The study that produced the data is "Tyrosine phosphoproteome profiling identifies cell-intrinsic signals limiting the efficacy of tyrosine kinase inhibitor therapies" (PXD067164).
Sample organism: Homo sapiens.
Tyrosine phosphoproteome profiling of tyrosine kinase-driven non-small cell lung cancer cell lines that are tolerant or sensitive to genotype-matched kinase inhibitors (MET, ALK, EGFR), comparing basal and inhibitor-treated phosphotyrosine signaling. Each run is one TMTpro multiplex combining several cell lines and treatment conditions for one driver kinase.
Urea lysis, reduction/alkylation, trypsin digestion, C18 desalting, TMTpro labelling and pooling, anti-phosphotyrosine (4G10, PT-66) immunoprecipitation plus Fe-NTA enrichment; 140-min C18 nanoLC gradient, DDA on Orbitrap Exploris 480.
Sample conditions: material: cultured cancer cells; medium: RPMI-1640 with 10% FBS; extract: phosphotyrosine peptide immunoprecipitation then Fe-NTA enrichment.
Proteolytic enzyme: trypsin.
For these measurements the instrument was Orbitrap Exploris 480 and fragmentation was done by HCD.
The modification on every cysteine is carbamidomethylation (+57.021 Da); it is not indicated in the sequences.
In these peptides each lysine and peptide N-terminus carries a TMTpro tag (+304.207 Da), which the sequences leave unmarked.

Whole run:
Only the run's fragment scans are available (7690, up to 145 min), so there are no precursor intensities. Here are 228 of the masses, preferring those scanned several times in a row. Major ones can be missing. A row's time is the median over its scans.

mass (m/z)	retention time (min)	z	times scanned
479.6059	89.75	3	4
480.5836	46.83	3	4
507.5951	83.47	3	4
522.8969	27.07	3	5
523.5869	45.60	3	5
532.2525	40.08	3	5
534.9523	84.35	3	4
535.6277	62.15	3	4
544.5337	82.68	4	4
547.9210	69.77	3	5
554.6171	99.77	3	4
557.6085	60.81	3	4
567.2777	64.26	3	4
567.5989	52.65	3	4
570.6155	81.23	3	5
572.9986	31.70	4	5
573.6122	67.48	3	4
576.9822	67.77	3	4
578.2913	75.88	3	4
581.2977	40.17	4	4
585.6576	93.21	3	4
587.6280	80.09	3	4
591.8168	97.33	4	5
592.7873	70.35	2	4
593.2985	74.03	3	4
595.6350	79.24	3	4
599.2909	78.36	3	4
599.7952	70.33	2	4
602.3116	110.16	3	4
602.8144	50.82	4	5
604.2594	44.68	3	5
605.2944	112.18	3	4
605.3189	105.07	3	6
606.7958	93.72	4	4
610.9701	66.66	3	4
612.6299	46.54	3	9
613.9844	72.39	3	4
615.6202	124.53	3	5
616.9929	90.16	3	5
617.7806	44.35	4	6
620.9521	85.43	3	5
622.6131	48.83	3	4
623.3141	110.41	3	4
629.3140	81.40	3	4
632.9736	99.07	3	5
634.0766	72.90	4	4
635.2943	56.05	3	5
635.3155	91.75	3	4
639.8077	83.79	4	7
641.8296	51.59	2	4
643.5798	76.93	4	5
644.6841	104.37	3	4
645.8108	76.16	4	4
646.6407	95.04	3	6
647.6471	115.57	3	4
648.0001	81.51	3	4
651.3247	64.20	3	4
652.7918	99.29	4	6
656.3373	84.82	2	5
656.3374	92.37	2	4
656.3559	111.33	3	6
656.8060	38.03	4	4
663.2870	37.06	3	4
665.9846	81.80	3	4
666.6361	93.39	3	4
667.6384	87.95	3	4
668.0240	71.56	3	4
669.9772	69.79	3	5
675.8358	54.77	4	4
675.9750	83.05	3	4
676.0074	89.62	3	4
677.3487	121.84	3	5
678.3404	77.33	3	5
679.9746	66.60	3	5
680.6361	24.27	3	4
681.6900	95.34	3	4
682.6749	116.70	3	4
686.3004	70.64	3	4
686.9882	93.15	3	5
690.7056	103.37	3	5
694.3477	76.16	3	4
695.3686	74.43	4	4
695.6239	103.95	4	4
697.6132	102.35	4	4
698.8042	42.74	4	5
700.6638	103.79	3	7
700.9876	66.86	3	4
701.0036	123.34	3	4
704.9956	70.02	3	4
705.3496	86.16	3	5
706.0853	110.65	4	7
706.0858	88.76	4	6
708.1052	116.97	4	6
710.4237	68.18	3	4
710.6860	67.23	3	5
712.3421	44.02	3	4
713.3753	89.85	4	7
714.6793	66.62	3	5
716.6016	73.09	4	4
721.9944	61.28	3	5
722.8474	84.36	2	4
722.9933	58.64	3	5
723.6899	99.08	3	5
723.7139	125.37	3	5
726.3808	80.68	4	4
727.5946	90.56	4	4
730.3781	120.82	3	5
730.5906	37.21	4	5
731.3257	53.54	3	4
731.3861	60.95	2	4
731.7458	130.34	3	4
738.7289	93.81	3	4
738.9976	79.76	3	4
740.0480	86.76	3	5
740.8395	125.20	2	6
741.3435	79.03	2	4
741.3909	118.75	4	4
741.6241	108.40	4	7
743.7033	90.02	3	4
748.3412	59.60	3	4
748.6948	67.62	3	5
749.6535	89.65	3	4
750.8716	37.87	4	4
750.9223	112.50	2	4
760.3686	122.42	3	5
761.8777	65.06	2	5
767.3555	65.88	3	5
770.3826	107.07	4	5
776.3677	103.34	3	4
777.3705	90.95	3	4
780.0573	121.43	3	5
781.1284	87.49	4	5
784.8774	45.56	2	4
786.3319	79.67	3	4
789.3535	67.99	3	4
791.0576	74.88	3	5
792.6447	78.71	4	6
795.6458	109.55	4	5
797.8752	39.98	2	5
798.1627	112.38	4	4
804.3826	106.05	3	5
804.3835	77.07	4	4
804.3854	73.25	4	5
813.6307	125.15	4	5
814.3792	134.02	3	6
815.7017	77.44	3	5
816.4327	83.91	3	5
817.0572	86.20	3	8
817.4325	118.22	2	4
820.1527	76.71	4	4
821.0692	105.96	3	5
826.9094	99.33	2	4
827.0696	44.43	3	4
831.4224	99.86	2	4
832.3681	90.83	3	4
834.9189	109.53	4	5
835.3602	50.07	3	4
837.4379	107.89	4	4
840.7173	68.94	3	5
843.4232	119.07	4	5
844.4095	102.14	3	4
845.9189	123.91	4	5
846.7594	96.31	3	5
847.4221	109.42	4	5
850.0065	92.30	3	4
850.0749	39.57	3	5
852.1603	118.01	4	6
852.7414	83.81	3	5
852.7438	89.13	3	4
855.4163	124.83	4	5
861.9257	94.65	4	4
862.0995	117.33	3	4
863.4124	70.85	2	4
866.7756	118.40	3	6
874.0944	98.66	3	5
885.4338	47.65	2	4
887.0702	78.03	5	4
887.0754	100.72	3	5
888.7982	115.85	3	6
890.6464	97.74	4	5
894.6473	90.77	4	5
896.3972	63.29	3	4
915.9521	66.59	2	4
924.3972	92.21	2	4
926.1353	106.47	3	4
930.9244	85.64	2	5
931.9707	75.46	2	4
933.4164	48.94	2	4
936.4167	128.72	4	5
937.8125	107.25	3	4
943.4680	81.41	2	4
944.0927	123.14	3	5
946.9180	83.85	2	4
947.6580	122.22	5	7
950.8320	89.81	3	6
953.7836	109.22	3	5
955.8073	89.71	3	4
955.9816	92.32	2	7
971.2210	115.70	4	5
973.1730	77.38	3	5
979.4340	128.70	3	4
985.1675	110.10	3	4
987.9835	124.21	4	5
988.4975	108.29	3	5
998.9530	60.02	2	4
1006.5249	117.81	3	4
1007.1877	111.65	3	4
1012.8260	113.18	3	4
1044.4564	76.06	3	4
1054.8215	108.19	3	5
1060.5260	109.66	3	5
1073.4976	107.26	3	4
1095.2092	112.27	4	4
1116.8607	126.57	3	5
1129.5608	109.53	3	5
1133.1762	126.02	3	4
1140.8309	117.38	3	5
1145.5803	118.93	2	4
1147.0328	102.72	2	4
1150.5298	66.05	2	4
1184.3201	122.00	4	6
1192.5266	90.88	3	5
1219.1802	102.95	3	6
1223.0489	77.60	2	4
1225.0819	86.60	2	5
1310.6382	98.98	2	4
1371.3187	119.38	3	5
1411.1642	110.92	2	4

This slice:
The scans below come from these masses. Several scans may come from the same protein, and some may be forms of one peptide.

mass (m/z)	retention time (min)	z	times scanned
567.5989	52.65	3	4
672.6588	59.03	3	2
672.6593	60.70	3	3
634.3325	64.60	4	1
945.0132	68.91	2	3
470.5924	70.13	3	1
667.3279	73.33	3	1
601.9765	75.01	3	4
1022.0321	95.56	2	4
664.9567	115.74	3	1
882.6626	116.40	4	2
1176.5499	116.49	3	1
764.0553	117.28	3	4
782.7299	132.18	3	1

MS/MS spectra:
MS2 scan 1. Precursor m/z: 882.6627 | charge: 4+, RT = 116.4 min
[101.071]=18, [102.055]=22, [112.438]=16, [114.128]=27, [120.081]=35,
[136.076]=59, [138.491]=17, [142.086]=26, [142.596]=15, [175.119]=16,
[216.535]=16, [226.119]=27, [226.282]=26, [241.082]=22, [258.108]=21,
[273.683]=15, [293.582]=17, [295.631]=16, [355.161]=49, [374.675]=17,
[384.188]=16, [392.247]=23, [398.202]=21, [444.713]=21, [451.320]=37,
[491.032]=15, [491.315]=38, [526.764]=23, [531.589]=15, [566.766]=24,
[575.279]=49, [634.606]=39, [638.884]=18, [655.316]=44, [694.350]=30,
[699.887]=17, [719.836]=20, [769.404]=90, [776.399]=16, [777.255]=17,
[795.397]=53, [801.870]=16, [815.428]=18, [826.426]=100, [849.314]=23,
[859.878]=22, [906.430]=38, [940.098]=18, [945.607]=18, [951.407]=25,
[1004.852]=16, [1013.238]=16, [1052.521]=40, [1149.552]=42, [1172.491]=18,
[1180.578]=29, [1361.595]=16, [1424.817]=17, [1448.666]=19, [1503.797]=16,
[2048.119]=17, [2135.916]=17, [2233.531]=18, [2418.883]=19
Interpreted peaks:
y1 +K	451.320
y2 +Y[Phospho]	694.350
y3 +T	795.397
y3²⁺	398.202
y6 +PQE	1149.552
y6²⁺	575.279
b1 +S	392.247
b2 +V	491.315
b4 +YD	769.404
b5 +G	826.426
b7 +PE	1052.521
b8 +Q	1180.578
y4-H2O	906.430
y6-NH3²⁺	566.766
y8-H2O	1361.595
int PQ	226.119
int EQ	258.108
int PEQ	355.161
imm Q	101.071
imm E	102.055
imm F	120.081
imm Y	136.076
Candidates, best first:
  SVYDGPEQEEYSTFVIDDPQETY[Phospho]K	strong, 90%
Source protein: Ras GTPase-activating protein 3 (RASA3, Q14644)

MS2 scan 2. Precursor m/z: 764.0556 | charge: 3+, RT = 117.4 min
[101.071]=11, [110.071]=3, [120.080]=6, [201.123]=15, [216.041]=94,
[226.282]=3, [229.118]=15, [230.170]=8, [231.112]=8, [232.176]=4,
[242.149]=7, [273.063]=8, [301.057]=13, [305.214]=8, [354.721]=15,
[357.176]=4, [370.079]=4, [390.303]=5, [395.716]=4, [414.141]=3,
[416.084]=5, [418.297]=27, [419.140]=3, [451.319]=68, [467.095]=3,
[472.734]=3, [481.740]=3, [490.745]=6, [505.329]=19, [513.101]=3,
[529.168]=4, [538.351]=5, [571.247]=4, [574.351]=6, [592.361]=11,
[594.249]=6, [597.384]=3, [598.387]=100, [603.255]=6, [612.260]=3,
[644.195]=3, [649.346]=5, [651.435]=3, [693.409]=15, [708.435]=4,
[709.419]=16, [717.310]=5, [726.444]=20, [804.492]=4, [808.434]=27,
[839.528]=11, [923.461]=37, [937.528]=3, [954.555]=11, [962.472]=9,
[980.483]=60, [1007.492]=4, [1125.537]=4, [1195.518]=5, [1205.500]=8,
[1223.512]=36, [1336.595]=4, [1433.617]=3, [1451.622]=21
Interpreted peaks:
y1 +K	451.319
y2 +F	598.387
y3 +Q	726.444
y4 +L	839.528
y5 +D	954.555
b1 +L	418.297
b2 +S	505.329
b3 +S	592.361
b4 +T	693.409
b5 +D	808.434
b6 +D	923.461
b7 +G	980.483
b8 +Y[Phospho]	1223.512
b9 +I	1336.595
b10 +D	1451.622
y3-H2O	708.435
y3-NH3	709.419
y5-NH3	937.528
b3-H2O	574.351
b7-H2O	962.472
b8-H2O	1205.500
b10-H2O	1433.617
a1	390.303
a8	1195.518
int ID-CO	201.123
int ID	229.118
int LQ	242.149
int GY[Phospho]-CO	273.063
int GY[Phospho]	301.057
int DLQ	357.176
int GY[Phospho]I	414.141
int DGY[Phospho]	416.084
int STDD	419.140
int DGY[Phospho]I	529.168
imm Q	101.071
imm F	120.080
imm Y(ph)	216.041
intact tag	305.214
Candidates, best first:
  LSSTDDGY[Phospho]IDLQFK	very strong, 99%
Source protein: Transmembrane protein 230 (TMEM230, Q96A57)

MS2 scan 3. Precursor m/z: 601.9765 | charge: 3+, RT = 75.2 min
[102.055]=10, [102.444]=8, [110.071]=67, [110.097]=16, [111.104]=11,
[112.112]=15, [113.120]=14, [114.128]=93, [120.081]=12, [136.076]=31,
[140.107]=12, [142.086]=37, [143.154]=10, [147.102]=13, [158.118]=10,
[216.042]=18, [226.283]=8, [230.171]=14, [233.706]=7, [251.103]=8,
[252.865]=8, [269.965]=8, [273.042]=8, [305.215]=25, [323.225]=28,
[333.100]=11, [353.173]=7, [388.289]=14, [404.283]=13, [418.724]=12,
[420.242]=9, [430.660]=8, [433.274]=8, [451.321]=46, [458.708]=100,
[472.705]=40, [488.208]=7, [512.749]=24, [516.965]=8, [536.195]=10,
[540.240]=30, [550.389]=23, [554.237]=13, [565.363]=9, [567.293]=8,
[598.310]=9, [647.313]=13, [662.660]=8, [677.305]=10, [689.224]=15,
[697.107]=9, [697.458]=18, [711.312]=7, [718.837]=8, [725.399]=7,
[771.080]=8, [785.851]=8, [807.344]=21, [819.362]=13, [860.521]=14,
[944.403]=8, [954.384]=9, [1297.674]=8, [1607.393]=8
Interpreted peaks:
y1 +K	451.321
y2 +V	550.389
y3 +F	697.458
y4 +Y	860.521
b1 +V	404.283
b2 +Y[Phospho]	647.313
b3 +C	807.344
b4 +H	944.403
b4²⁺	472.705
b5²⁺ +Y	554.237
b7²⁺ +FV	677.305
imm H	110.071
imm F	120.081
imm Y	136.076
imm Y(ph)	216.042
intact tag	305.215
Candidates, best first:
  VY[Phospho]CHYFVK	very strong, 99%
Source protein: Large ribosomal subunit protein uL22m (MRPL22, Q9NWU5)

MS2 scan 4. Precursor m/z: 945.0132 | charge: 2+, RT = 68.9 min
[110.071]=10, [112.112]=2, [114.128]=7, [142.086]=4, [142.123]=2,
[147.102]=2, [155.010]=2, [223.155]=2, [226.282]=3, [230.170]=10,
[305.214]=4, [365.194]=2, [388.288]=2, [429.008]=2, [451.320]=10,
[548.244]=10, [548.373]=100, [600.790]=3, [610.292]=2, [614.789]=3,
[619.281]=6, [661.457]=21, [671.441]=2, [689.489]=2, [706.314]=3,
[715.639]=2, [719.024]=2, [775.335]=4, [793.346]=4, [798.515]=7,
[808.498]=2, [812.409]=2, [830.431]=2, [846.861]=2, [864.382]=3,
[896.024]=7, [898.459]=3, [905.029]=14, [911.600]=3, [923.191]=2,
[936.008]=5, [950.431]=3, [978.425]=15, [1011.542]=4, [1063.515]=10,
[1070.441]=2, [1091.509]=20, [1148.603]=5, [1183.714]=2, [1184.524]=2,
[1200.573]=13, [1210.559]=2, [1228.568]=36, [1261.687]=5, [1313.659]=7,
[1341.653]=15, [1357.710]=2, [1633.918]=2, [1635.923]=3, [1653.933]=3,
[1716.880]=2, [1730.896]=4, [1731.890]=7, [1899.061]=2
Interpreted peaks:
y1 +K	451.320
y2 +P	548.373
y3 +L	661.457
y4 +H	798.515
y5 +L	911.600
y8 +SAN	1183.714
b1 +Y[Phospho]	548.244
b2 +A	619.281
b3 +S	706.314
b4 +S	793.346
b5 +A	864.382
b6 +N	978.425
b7 +L	1091.509
b8 +H	1228.568
b8²⁺	614.789
b9 +L	1341.653
b4-H2O	775.335
b8-H2O	1210.559
a6	950.431
a7	1063.515
a8	1200.573
a9	1313.659
precursor-H3PO4²⁺	896.024
precursor-H2O²⁺	936.008
int NLH	365.194
imm H	110.071
intact tag	305.214
Candidates, best first:
  Y[Phospho]ASSANLHLPK	very strong, 99%
Source protein: Alpha-1-antiproteinase (SERPINA1, P34955, Bos taurus), a common contaminant

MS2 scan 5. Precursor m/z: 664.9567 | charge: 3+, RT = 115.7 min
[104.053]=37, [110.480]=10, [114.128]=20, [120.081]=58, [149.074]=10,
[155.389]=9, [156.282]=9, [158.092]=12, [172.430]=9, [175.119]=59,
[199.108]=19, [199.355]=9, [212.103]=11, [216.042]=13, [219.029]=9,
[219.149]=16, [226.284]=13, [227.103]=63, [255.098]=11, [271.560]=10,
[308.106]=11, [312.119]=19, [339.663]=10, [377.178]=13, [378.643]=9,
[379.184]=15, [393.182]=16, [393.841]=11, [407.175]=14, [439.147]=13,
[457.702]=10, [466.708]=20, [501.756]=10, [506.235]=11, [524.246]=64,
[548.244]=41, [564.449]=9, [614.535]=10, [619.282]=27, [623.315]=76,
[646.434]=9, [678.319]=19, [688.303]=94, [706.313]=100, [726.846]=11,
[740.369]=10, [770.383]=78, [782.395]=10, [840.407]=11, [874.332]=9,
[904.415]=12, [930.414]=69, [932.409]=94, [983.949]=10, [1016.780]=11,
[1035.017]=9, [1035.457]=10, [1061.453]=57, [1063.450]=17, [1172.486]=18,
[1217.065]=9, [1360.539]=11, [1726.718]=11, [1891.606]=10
Interpreted peaks:
y1 +R	175.119
y3 +SD	377.178
y4 +F	524.246
y5 +V	623.315
y6 +F	770.383
y7 +C	930.414
y8 +M	1061.453
b1 +Y[Phospho]	548.244
b2 +A	619.282
b3 +S	706.313
b5 +PE	932.409
b6 +M	1063.450
y1-NH3	158.092
y4-H2O	506.235
y9-H2O	1172.486
b3-H2O	688.303
a3	678.319
a5	904.415
a6	1035.457
int PE-CO	199.108
int PE	227.103
int CF	308.106
int CFV	407.175
int MCF	439.147
imm M	104.053
imm F	120.081
imm Y(ph)	216.042
Candidates, best first:
  Y[Phospho]ASPEMCFVFSDR	very strong, 99%
Source protein: Adenylosuccinate lyase (ADSL, P30566)

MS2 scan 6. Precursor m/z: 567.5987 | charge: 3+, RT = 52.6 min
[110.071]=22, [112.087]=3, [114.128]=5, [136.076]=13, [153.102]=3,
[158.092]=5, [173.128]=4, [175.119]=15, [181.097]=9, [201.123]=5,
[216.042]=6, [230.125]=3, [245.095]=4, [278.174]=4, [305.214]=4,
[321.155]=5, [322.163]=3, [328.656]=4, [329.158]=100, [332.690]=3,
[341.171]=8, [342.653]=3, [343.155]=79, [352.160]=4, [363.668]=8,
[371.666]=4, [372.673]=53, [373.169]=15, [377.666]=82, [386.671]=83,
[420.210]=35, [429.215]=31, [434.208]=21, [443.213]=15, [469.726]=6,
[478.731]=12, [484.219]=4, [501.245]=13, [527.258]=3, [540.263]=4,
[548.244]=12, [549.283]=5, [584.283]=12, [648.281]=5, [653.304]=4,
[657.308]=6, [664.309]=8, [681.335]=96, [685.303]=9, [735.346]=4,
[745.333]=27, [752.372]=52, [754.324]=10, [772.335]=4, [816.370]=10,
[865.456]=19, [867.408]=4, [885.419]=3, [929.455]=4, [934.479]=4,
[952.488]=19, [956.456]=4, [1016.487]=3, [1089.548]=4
Interpreted peaks:
y1 +R	175.119
y3 +YY	501.245
y4 +M[Oxidation]	648.281
y5 +P	745.333
y5²⁺	373.169
y6 +A	816.370
y7 +L	929.455
y8 +S	1016.487
b1 +Y[Phospho]	548.244
b2 +H	685.303
b2²⁺	343.155
b3 +S	772.335
b3²⁺	386.671
b4 +L	885.419
b4²⁺	443.213
b5 +A	956.456
b5²⁺	478.731
b6²⁺ +P	527.258
y1-NH3	158.092
y2-NH3	321.155
y3-NH3	484.219
y4-CH4SO	584.283
y5-CH4SO	681.335
y5-CH4SO²⁺	341.171
y6-CH4SO	752.372
y7-CH4SO	865.456
y8-CH4SO	952.488
y9-CH4SO	1089.548
b3-H2O	754.324
b3-H2O²⁺	377.666
b4-H2O	867.408
b4-H2O²⁺	434.208
b5-H2O²⁺	469.726
a2	657.308
int SL-CO	173.128
int SL	201.123
int PM[Oxidation]	245.095
int LAPM[Oxidation]	429.215
imm H	110.071
imm R-NH3	112.087
imm Y	136.076
imm Y(ph)	216.042
intact tag	305.214
Candidates, best first:
  Y[Phospho]HSLAPM[Oxidation]YYR	very strong, 99%
Source protein: Ras-related protein Rab-5A (RAB5A, P20339) (or a close relative)

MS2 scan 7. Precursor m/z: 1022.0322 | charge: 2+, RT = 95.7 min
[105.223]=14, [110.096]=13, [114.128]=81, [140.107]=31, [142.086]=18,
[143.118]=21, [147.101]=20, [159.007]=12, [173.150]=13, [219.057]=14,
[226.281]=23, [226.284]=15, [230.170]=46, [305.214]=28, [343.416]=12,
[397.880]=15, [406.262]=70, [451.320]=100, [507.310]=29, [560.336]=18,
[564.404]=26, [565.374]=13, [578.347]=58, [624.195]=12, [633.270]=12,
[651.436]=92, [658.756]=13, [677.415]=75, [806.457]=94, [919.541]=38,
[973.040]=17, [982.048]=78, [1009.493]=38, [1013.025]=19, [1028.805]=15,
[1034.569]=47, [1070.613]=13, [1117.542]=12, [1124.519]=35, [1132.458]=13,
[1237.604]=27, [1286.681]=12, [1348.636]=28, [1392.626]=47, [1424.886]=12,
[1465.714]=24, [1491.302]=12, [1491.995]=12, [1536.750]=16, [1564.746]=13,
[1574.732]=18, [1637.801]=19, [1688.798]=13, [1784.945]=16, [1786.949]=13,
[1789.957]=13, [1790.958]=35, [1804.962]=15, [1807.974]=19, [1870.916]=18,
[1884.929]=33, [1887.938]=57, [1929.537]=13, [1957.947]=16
Interpreted peaks:
y1 +K	451.320
y2 +L	564.404
y3 +S	651.436
y5 +Y[Phospho]D	1009.493
y6 +D	1124.519
y7 +I	1237.604
y9 +VE	1465.714
y10 +A	1536.750
y11 +T	1637.801
b1 +T	406.262
b2 +T	507.310
b3 +A	578.347
b4 +V	677.415
b5 +E	806.457
b6 +I	919.541
b7 +D	1034.569
b9 +Y[Phospho]D	1392.626
y8-H2O	1348.636
b3-H2O	560.336
b11-H2O	1574.732
precursor-H3PO4²⁺	973.040
precursor-H2O²⁺	1013.025
intact tag	305.214
Candidates, best first:
  TTAVEIDY[Phospho]DSLK	very strong, 99%
Source protein: FYN-binding protein 1 (FYB1, O15117)

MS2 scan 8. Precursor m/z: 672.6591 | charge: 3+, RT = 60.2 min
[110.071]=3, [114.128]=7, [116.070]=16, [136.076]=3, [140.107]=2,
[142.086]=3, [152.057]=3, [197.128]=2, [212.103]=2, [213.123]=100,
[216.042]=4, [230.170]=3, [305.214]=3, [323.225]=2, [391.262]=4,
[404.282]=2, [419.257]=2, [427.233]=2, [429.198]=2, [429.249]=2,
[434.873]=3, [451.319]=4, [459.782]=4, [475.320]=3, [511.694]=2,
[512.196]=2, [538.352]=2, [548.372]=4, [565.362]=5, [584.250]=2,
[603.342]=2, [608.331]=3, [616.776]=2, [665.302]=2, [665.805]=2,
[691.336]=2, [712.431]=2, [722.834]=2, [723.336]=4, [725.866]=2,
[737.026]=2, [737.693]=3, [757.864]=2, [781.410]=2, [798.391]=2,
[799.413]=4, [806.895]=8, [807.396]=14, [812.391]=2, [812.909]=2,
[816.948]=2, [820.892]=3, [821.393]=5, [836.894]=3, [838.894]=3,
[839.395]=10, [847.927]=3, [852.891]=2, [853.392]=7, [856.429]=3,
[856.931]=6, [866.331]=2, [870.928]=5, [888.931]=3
Interpreted peaks:
y1 +P	116.070
y2 +P	213.123
b1 +N	419.257
b9²⁺	722.834
b11²⁺ +PY	852.891
b3-CH4SO	603.342
b7-H2O²⁺	616.776
b8-H2O²⁺	665.302
a1	391.262
int VP	197.128
imm Y	136.076
imm Y(ph)	216.042
intact tag	305.214
b8-H2O²⁺ M+1	665.805
b9²⁺ M+1	723.336
Candidates, best first:
  NM[Oxidation]TPY[Phospho]RSPPPYVPP	moderate, 75%
  NM[Oxidation]TPYRS[Phospho]PPPYVPP	very weak, 5%
Localization is not certain.
Source protein: Dystroglycan 1 (DAG1, Q14118), if the peptide is right

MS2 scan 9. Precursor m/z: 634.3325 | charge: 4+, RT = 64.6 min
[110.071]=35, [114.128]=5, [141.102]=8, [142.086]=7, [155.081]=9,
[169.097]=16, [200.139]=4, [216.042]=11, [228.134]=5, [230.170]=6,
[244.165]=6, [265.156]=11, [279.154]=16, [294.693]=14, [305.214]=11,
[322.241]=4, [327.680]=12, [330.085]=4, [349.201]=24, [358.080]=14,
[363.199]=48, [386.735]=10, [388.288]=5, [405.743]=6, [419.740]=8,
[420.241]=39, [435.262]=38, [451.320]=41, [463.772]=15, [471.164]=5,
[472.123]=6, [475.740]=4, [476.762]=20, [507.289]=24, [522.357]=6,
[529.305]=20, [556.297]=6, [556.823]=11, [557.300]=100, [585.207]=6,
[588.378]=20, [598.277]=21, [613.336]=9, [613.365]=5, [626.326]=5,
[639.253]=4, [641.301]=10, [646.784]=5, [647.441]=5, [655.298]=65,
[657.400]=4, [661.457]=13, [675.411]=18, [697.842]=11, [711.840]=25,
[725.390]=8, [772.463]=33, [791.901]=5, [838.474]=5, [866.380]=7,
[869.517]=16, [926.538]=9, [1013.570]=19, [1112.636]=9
Interpreted peaks:
y1 +K	451.320
y2 +H	588.378
y2²⁺	294.693
y3 +S	675.411
y4 +P	772.463
y4²⁺	386.735
y5 +P	869.517
y5²⁺	435.262
y6 +G	926.538
y6²⁺	463.772
y7 +S	1013.570
y7²⁺	507.289
y8 +V	1112.636
y8²⁺	556.823
y9²⁺ +I	613.365
y11²⁺ +Y[Phospho]N	791.901
b1 +D	420.241
b2 +H	557.300
b2²⁺	279.154
b3²⁺ +P	327.680
b4 +A	725.390
b4²⁺	363.199
b5 +L	838.474
b5²⁺	419.740
b6²⁺ +N	476.762
b7²⁺ +Y[Phospho]	598.277
b8²⁺ +N	655.298
b9²⁺ +I	711.840
y3-H2O	657.400
b8-NH3²⁺	646.784
a2	529.305
int PA-CO	141.102
int GP	155.081
int PA	169.097
int LN-CO	200.139
int LN	228.134
int NY[Phospho]-CO	330.085
int NY[Phospho]	358.080
int LNY[Phospho]	471.164
int NY[Phospho]N	472.123
int LNY[Phospho]N	585.207
int PALNY[Phospho]	639.253
imm H	110.071
imm Y(ph)	216.042
intact tag	305.214
Candidates, best first:
  DHPALNY[Phospho]NIVSGPPSHK	very strong, 99%
Source protein: Serine palmitoyltransferase 1 (SPTLC1, O15269)

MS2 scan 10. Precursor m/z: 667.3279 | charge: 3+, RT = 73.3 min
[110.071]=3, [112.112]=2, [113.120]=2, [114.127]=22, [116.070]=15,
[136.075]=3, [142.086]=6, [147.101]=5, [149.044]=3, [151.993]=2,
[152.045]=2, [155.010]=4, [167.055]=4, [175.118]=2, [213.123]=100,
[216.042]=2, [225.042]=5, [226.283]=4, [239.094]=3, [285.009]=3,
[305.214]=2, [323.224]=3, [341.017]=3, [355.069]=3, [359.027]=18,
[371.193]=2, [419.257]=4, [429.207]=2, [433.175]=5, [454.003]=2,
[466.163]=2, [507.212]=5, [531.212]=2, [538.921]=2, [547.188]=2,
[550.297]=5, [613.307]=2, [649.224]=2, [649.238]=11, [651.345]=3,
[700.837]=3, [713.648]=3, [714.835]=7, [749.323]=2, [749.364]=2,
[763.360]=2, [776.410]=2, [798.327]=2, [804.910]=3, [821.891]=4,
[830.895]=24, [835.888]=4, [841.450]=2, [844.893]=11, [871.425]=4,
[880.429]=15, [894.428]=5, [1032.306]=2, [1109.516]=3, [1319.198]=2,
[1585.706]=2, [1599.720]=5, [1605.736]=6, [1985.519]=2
Interpreted peaks:
y1 +P	116.070
y2 +P	213.123
b1 +N	419.257
b2 +M	550.297
b3 +T	651.345
b9²⁺	714.835
b10²⁺ +P	763.360
b11²⁺ +Y	844.893
b12²⁺ +V	894.428
b11-H2O²⁺	835.888
imm Y	136.075
imm Y(ph)	216.042
intact tag	305.214
Candidates, best first:
  NMTPY[Phospho]RSPPPYVPP	strong, 95%
Source protein: Dystroglycan 1 (DAG1, Q14118)

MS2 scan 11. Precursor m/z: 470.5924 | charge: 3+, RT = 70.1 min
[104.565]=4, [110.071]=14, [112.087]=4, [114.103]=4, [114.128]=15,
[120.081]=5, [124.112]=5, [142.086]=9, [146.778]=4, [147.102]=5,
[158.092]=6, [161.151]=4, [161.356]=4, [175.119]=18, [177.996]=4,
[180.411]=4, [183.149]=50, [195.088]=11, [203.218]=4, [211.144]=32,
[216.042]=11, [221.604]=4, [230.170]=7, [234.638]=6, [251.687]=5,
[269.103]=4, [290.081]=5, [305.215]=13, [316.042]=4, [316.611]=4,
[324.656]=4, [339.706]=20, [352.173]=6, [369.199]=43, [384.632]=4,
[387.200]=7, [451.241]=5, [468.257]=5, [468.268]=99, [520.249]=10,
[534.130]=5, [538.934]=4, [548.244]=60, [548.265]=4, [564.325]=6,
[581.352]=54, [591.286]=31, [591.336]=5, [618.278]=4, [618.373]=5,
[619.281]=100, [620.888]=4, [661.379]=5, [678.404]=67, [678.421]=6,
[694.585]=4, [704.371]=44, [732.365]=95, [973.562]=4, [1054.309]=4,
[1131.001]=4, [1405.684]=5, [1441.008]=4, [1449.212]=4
Interpreted peaks:
y1 +R	175.119
y3 +GH	369.199
y4 +V	468.268
y4²⁺	234.638
y5 +L	581.352
y6 +P	678.404
y6²⁺	339.706
b1 +Y[Phospho]	548.244
b2 +A	619.281
b3 +L	732.365
y1-NH3	158.092
y3-NH3	352.173
y4-NH3	451.241
y5-NH3	564.325
y6-NH3	661.379
a1	520.249
a2	591.286
a3	704.371
int LP-CO	183.149
int GH	195.088
int LP	211.144
imm H	110.071
imm R-NH3	112.087
imm Y(ph)	216.042
intact tag	305.215
Candidates, best first:
  Y[Phospho]ALPLVGHR	very strong, 99%
Source protein: Protein disulfide-isomerase A4 (PDIA4, P13667)

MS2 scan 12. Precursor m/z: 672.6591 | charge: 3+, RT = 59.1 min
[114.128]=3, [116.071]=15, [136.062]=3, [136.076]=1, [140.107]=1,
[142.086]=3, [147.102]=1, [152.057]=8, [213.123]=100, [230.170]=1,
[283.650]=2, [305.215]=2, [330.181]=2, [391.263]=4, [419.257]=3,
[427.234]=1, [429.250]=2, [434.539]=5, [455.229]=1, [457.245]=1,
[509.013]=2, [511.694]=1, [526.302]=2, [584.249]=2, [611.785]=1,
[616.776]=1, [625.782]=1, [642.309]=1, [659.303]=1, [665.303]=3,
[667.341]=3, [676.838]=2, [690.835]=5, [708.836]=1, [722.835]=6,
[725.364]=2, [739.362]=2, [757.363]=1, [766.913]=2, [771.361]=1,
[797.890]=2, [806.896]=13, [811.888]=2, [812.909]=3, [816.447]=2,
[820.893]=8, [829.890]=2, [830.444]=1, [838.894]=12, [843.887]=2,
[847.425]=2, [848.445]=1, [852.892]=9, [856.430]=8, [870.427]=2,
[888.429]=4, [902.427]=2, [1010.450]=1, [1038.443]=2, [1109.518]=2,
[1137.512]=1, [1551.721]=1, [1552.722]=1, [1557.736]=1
Against scan 10, the neutral mass is about 15.99 Da heavier. The peaks in common include that scan's b1, y1 and y2. Moved by the same mass, divided by the ion's charge: scan 10's b3 to 667.341, b9²⁺ to 722.835, b10²⁺ to 771.361, b11²⁺ to 852.892, b12²⁺ to 902.427.
Interpreted peaks:
y1 +P	116.071
y2 +P	213.123
b1 +N	419.257
b3 +M[Oxidation]T	667.341
b7²⁺	625.782
b9²⁺ +PP	722.835
b10²⁺ +P	771.361
b11²⁺ +Y	852.892
b12²⁺ +V	902.427
y4-H2O	457.245
b7-H2O²⁺	616.776
b8-H2O²⁺	665.303
b11-H2O²⁺	843.887
a1	391.263
int PPPY	455.229
imm Y	136.076
intact tag	305.215
Candidates, best first:
  NM[Oxidation]TPY[Phospho]RSPPPYVPP	strong, 95%
Source protein: Dystroglycan 1 (DAG1, Q14118)

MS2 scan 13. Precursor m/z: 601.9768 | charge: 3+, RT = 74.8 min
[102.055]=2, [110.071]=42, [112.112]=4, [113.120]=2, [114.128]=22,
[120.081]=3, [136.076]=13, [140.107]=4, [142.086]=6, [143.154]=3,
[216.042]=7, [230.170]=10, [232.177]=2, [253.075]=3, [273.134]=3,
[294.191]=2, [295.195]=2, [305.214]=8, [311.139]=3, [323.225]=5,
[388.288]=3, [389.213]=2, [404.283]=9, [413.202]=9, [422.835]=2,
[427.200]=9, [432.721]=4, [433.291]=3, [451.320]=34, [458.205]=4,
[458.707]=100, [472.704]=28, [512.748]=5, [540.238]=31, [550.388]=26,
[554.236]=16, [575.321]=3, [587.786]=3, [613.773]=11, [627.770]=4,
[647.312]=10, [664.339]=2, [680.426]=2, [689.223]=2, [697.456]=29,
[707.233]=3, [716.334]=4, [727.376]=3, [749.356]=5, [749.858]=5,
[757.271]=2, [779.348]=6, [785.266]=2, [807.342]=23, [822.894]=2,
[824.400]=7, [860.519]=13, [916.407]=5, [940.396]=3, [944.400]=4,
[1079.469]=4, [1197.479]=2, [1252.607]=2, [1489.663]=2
Same precursor as scan 3 and at about the same time. Shared peaks include scan 3's b3, b4, b4²⁺, b5²⁺, y1, y2, y3 and y4.
Interpreted peaks:
y1 +K	451.320
y2 +V	550.388
y3 +F	697.456
y4 +Y	860.519
b1 +V	404.283
b2 +Y[Phospho]	647.312
b3 +C	807.342
b4 +H	944.400
b4²⁺	472.704
b5²⁺ +Y	554.236
b6²⁺ +F	627.770
y3-NH3	680.426
a3	779.348
a4	916.407
int YF	311.139
imm H	110.071
imm F	120.081
imm Y	136.076
imm Y(ph)	216.042
intact tag	305.214
Candidates, best first:
  VY[Phospho]CHYFVK	very strong, 99%
Source protein: Large ribosomal subunit protein uL22m (MRPL22, Q9NWU5)

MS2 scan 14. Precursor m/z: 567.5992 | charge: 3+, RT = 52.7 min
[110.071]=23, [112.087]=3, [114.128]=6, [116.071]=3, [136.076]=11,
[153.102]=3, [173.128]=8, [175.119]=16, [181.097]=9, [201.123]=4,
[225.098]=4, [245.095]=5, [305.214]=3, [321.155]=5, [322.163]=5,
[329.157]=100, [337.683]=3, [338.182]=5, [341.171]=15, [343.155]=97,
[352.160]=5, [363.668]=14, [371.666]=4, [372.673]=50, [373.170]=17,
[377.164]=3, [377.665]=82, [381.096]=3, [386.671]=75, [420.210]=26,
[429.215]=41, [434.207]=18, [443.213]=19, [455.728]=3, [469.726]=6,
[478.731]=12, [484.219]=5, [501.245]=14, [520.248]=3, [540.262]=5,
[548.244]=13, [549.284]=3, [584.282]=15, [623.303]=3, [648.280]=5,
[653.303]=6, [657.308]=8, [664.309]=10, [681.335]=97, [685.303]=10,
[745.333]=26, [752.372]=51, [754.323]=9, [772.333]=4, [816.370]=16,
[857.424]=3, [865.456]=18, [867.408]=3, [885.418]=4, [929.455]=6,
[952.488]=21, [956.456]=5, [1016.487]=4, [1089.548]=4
Same precursor as scan 6 and at about the same time. Shared peaks include scan 6's y1, y3, y4, y5, y5²⁺, y6, y7 and y8.
Interpreted peaks:
y1 +R	175.119
y2 +Y	338.182
y3 +Y	501.245
y4 +M[Oxidation]	648.280
y5 +P	745.333
y5²⁺	373.170
y6 +A	816.370
y7 +L	929.455
y8 +S	1016.487
b1 +Y[Phospho]	548.244
b2 +H	685.303
b2²⁺	343.155
b3 +S	772.333
b3²⁺	386.671
b4 +L	885.418
b4²⁺	443.213
b5 +A	956.456
b5²⁺	478.731
y2-NH3	321.155
y3-NH3	484.219
y4-CH4SO	584.282
y5-CH4SO	681.335
y5-CH4SO²⁺	341.171
y6-CH4SO	752.372
y7-CH4SO	865.456
y8-CH4SO	952.488
y9-CH4SO	1089.548
b3-H2O	754.323
b3-H2O²⁺	377.665
b4-H2O	867.408
b4-H2O²⁺	434.207
b5-H2O²⁺	469.726
a1	520.248
a2	657.308
a4	857.424
int SL-CO	173.128
int SL	201.123
int HS	225.098
int PM[Oxidation]	245.095
int LAPM[Oxidation]	429.215
imm H	110.071
imm R-NH3	112.087
imm Y	136.076
intact tag	305.214
Candidates, best first:
  Y[Phospho]HSLAPM[Oxidation]YYR	very strong, 99%
Source protein: Ras-related protein Rab-5A (RAB5A, P20339) (or a close relative)

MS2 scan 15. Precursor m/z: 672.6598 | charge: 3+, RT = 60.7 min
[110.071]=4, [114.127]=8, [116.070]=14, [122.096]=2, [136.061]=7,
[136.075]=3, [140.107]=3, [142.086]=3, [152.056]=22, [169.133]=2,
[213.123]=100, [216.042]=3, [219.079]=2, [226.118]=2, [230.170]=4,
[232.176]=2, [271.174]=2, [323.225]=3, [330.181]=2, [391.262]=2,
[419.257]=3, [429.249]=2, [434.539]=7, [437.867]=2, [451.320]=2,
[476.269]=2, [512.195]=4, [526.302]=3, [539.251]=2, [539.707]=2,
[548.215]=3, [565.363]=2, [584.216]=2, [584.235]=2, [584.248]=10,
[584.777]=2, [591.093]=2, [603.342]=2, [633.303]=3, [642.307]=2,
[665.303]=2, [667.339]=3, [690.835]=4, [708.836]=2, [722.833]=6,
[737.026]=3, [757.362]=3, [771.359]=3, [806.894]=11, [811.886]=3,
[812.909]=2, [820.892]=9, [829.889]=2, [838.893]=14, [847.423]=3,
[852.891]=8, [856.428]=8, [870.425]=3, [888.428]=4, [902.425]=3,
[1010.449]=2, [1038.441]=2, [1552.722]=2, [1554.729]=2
Same precursor as scan 12, but 2 min later. Shared peaks include that scan's b1, b3, b9²⁺, b10²⁺, b11²⁺, b12²⁺, y1 and y2.
Interpreted peaks:
y1 +P	116.070
y2 +P	213.123
b1 +N	419.257
b3 +M[Oxidation]T	667.339
b9²⁺	722.833
b10²⁺ +P	771.359
b11²⁺ +Y	852.891
b12²⁺ +V	902.425
b3-CH4SO	603.342
b8-H2O²⁺	665.303
a1	391.262
imm Y	136.075
imm Y(ph)	216.042
Candidates, best first:
  NM[Oxidation]TPY[Phospho]RSPPPYVPP	strong, 95%
  NM[Oxidation]TPYRS[Phospho]PPPYVPP	very weak, 5%
Localization is not certain.
Source protein: Dystroglycan 1 (DAG1, Q14118)

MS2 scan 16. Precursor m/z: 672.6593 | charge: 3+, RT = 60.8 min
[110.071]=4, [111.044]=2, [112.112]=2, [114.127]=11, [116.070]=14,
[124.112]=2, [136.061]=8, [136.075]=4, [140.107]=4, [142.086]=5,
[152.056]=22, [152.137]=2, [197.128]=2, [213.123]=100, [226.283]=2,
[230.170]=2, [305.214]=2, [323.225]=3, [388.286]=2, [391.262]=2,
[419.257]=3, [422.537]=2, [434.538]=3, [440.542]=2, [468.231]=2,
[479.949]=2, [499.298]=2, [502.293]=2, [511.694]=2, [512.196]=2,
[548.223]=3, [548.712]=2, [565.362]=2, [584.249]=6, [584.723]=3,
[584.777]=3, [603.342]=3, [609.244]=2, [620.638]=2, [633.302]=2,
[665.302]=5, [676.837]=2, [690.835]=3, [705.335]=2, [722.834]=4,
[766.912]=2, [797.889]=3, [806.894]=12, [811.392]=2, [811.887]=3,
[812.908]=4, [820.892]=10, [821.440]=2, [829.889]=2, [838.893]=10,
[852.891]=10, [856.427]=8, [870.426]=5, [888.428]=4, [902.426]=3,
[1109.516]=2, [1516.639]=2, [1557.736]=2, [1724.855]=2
Same precursor as scan 12, but 2 min later. Recurring here: that scan's b1, b9²⁺, b11²⁺, b12²⁺, y1 and y2.
Interpreted peaks:
y1 +P	116.070
y2 +P	213.123
b1 +N	419.257
b9²⁺	722.834
b11²⁺ +PY	852.891
b12²⁺ +V	902.426
b2-CH4SO	502.293
b3-CH4SO	603.342
b8-H2O²⁺	665.302
a1	391.262
int VP	197.128
imm Y	136.075
intact tag	305.214
Candidates, best first:
  NM[Oxidation]TPY[Phospho]RSPPPYVPP	moderate, 80%
  NM[Oxidation]TPYRS[Phospho]PPPYVPP	very weak, 5%
Localization is not certain.
Source protein: Dystroglycan 1 (DAG1, Q14118)

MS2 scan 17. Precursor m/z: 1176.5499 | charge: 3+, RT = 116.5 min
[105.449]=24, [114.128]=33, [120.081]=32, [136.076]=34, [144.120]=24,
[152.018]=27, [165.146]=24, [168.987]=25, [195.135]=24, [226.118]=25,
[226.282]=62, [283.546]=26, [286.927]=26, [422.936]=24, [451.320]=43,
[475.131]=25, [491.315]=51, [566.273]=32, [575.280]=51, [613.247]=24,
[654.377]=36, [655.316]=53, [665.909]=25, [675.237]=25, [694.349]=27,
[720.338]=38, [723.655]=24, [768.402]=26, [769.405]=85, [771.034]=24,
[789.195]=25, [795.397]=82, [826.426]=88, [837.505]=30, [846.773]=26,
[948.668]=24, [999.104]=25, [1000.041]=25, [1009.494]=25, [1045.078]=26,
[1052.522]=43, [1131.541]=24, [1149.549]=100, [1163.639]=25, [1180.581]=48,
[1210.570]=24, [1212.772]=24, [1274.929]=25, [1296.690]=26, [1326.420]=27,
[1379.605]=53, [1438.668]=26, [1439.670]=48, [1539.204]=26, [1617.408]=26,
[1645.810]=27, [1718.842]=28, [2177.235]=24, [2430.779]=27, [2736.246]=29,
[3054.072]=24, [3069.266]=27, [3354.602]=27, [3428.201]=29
Same neutral mass as scan 1, in a different charge state and at about the same time. Shared peaks include that scan's b5, b7, b8, y1, y2, y3, y6 and y6²⁺.
Interpreted peaks:
y1 +K	451.320
y2 +Y[Phospho]	694.349
y3 +T	795.397
y6 +PQE	1149.549
y6²⁺	575.280
y8 +DD	1379.605
b2 +SV	491.315
b3 +Y	654.377
b4 +D	769.405
b5 +G	826.426
b7 +PE	1052.522
b8 +Q	1180.581
b10 +EE	1438.668
y6-H2O	1131.541
y6-H2O²⁺	566.273
int PEQEE	613.247
imm F	120.081
imm Y	136.076
Candidates, best first:
  SVYDGPEQEEYSTFVIDDPQETY[Phospho]K	very strong, 99%
Source protein: Ras GTPase-activating protein 3 (RASA3, Q14644)

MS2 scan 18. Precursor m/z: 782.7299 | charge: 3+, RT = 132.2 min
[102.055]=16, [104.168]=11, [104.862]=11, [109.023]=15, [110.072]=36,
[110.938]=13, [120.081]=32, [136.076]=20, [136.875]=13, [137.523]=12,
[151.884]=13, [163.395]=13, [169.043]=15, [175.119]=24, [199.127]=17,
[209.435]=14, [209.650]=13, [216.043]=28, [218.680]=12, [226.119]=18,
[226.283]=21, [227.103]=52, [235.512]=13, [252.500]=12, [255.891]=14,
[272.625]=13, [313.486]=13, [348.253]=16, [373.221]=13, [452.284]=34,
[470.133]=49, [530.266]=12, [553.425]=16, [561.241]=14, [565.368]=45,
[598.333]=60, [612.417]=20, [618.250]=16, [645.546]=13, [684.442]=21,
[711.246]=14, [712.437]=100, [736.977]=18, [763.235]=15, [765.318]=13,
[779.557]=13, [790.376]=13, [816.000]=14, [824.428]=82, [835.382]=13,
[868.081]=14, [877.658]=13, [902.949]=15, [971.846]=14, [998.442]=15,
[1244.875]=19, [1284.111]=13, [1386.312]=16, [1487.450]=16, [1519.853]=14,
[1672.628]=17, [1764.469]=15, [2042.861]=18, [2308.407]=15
Interpreted peaks:
y1 +R	175.119
y3 +PT	373.221
y5 +PQ	598.333
y7 +PE	824.428
b1 +F	452.284
b2 +L	565.368
b3 +F	712.437
a3	684.442
int PEY[Phospho]	470.133
imm E	102.055
imm F	120.081
imm Y	136.076
imm Y(ph)	216.043
Candidates, best first:
  FLFPEY[Phospho]ILDPEPQPTR	strong, 90%
Source protein: Nitric oxide-associated protein 1 (NOA1, Q8NC60)

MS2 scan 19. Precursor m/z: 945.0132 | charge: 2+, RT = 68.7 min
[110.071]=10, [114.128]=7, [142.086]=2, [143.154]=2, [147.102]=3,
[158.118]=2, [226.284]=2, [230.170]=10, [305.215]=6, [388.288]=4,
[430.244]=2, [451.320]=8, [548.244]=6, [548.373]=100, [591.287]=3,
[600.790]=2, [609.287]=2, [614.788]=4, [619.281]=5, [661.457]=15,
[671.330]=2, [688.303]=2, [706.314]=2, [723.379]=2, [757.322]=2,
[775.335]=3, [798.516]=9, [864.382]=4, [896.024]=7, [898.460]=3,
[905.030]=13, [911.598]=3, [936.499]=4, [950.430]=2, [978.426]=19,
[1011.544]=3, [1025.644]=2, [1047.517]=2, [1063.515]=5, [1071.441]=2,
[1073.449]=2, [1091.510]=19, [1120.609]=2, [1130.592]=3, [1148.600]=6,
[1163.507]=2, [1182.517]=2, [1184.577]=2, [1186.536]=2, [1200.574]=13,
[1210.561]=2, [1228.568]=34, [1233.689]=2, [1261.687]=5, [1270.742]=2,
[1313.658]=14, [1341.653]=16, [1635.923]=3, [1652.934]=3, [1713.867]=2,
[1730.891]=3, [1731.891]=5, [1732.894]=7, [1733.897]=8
Same precursor as scan 4 and at about the same time. The peaks in common include scan 4's b8, b8²⁺, b9, y1, y2, y3, y4 and y5.
Interpreted peaks:
y1 +K	451.320
y2 +P	548.373
y3 +L	661.457
y4 +H	798.516
y5 +L	911.598
y6 +N	1025.644
y9 +SSA	1270.742
b1 +Y[Phospho]	548.244
b2 +A	619.281
b3 +S	706.314
b5 +SA	864.382
b6 +N	978.426
b7 +L	1091.510
b8 +H	1228.568
b8²⁺	614.788
b9 +L	1341.653
b9²⁺	671.330
b3-H2O	688.303
b4-H2O	775.335
b8-H2O	1210.561
a2	591.287
a6	950.430
a7	1063.515
a8	1200.574
a9	1313.658
precursor-H3PO4²⁺	896.024
precursor-NH3²⁺	936.499
imm H	110.071
intact tag	305.215
Candidates, best first:
  Y[Phospho]ASSANLHLPK	very strong, 99%
Source protein: Alpha-1-antiproteinase (SERPINA1, P34955, Bos taurus), a common contaminant

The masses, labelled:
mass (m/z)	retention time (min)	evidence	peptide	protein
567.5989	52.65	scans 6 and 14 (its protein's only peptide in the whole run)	Y[Phospho]HSLAPM[Oxidation]YYR	RAB5A (or a close relative) (rests on one peptide)
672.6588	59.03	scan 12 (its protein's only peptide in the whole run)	NM[Oxidation]TPY[Phospho]RSPPPYVPP	DAG1 (rests on one peptide)
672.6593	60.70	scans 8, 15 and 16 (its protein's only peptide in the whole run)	NM[Oxidation]TPY[Phospho]RSPPPYVPP (site uncertain)	DAG1 (rests on one peptide)
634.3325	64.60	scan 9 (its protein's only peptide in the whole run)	DHPALNY[Phospho]NIVSGPPSHK	SPTLC1 (rests on one peptide)
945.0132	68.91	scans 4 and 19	Y[Phospho]ASSANLHLPK	SERPINA1 of Bos taurus, a contaminant
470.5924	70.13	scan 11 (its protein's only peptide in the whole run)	Y[Phospho]ALPLVGHR	PDIA4 (rests on one peptide)
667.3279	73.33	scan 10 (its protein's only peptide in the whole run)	NMTPY[Phospho]RSPPPYVPP	DAG1 (rests on one peptide)
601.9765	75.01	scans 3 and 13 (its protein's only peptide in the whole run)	VY[Phospho]CHYFVK	MRPL22 (rests on one peptide)
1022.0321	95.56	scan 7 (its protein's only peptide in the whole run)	TTAVEIDY[Phospho]DSLK	FYB1 (rests on one peptide)
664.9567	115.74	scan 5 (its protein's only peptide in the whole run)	Y[Phospho]ASPEMCFVFSDR	ADSL (rests on one peptide)
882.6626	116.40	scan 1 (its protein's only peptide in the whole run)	SVYDGPEQEEYSTFVIDDPQETY[Phospho]K	RASA3 (rests on one peptide)
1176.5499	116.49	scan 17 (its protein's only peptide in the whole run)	SVYDGPEQEEYSTFVIDDPQETY[Phospho]K	RASA3 (rests on one peptide)
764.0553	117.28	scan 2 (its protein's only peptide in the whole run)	LSSTDDGY[Phospho]IDLQFK	TMEM230 (rests on one peptide)
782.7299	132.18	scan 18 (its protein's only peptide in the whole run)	FLFPEY[Phospho]ILDPEPQPTR	NOA1 (rests on one peptide)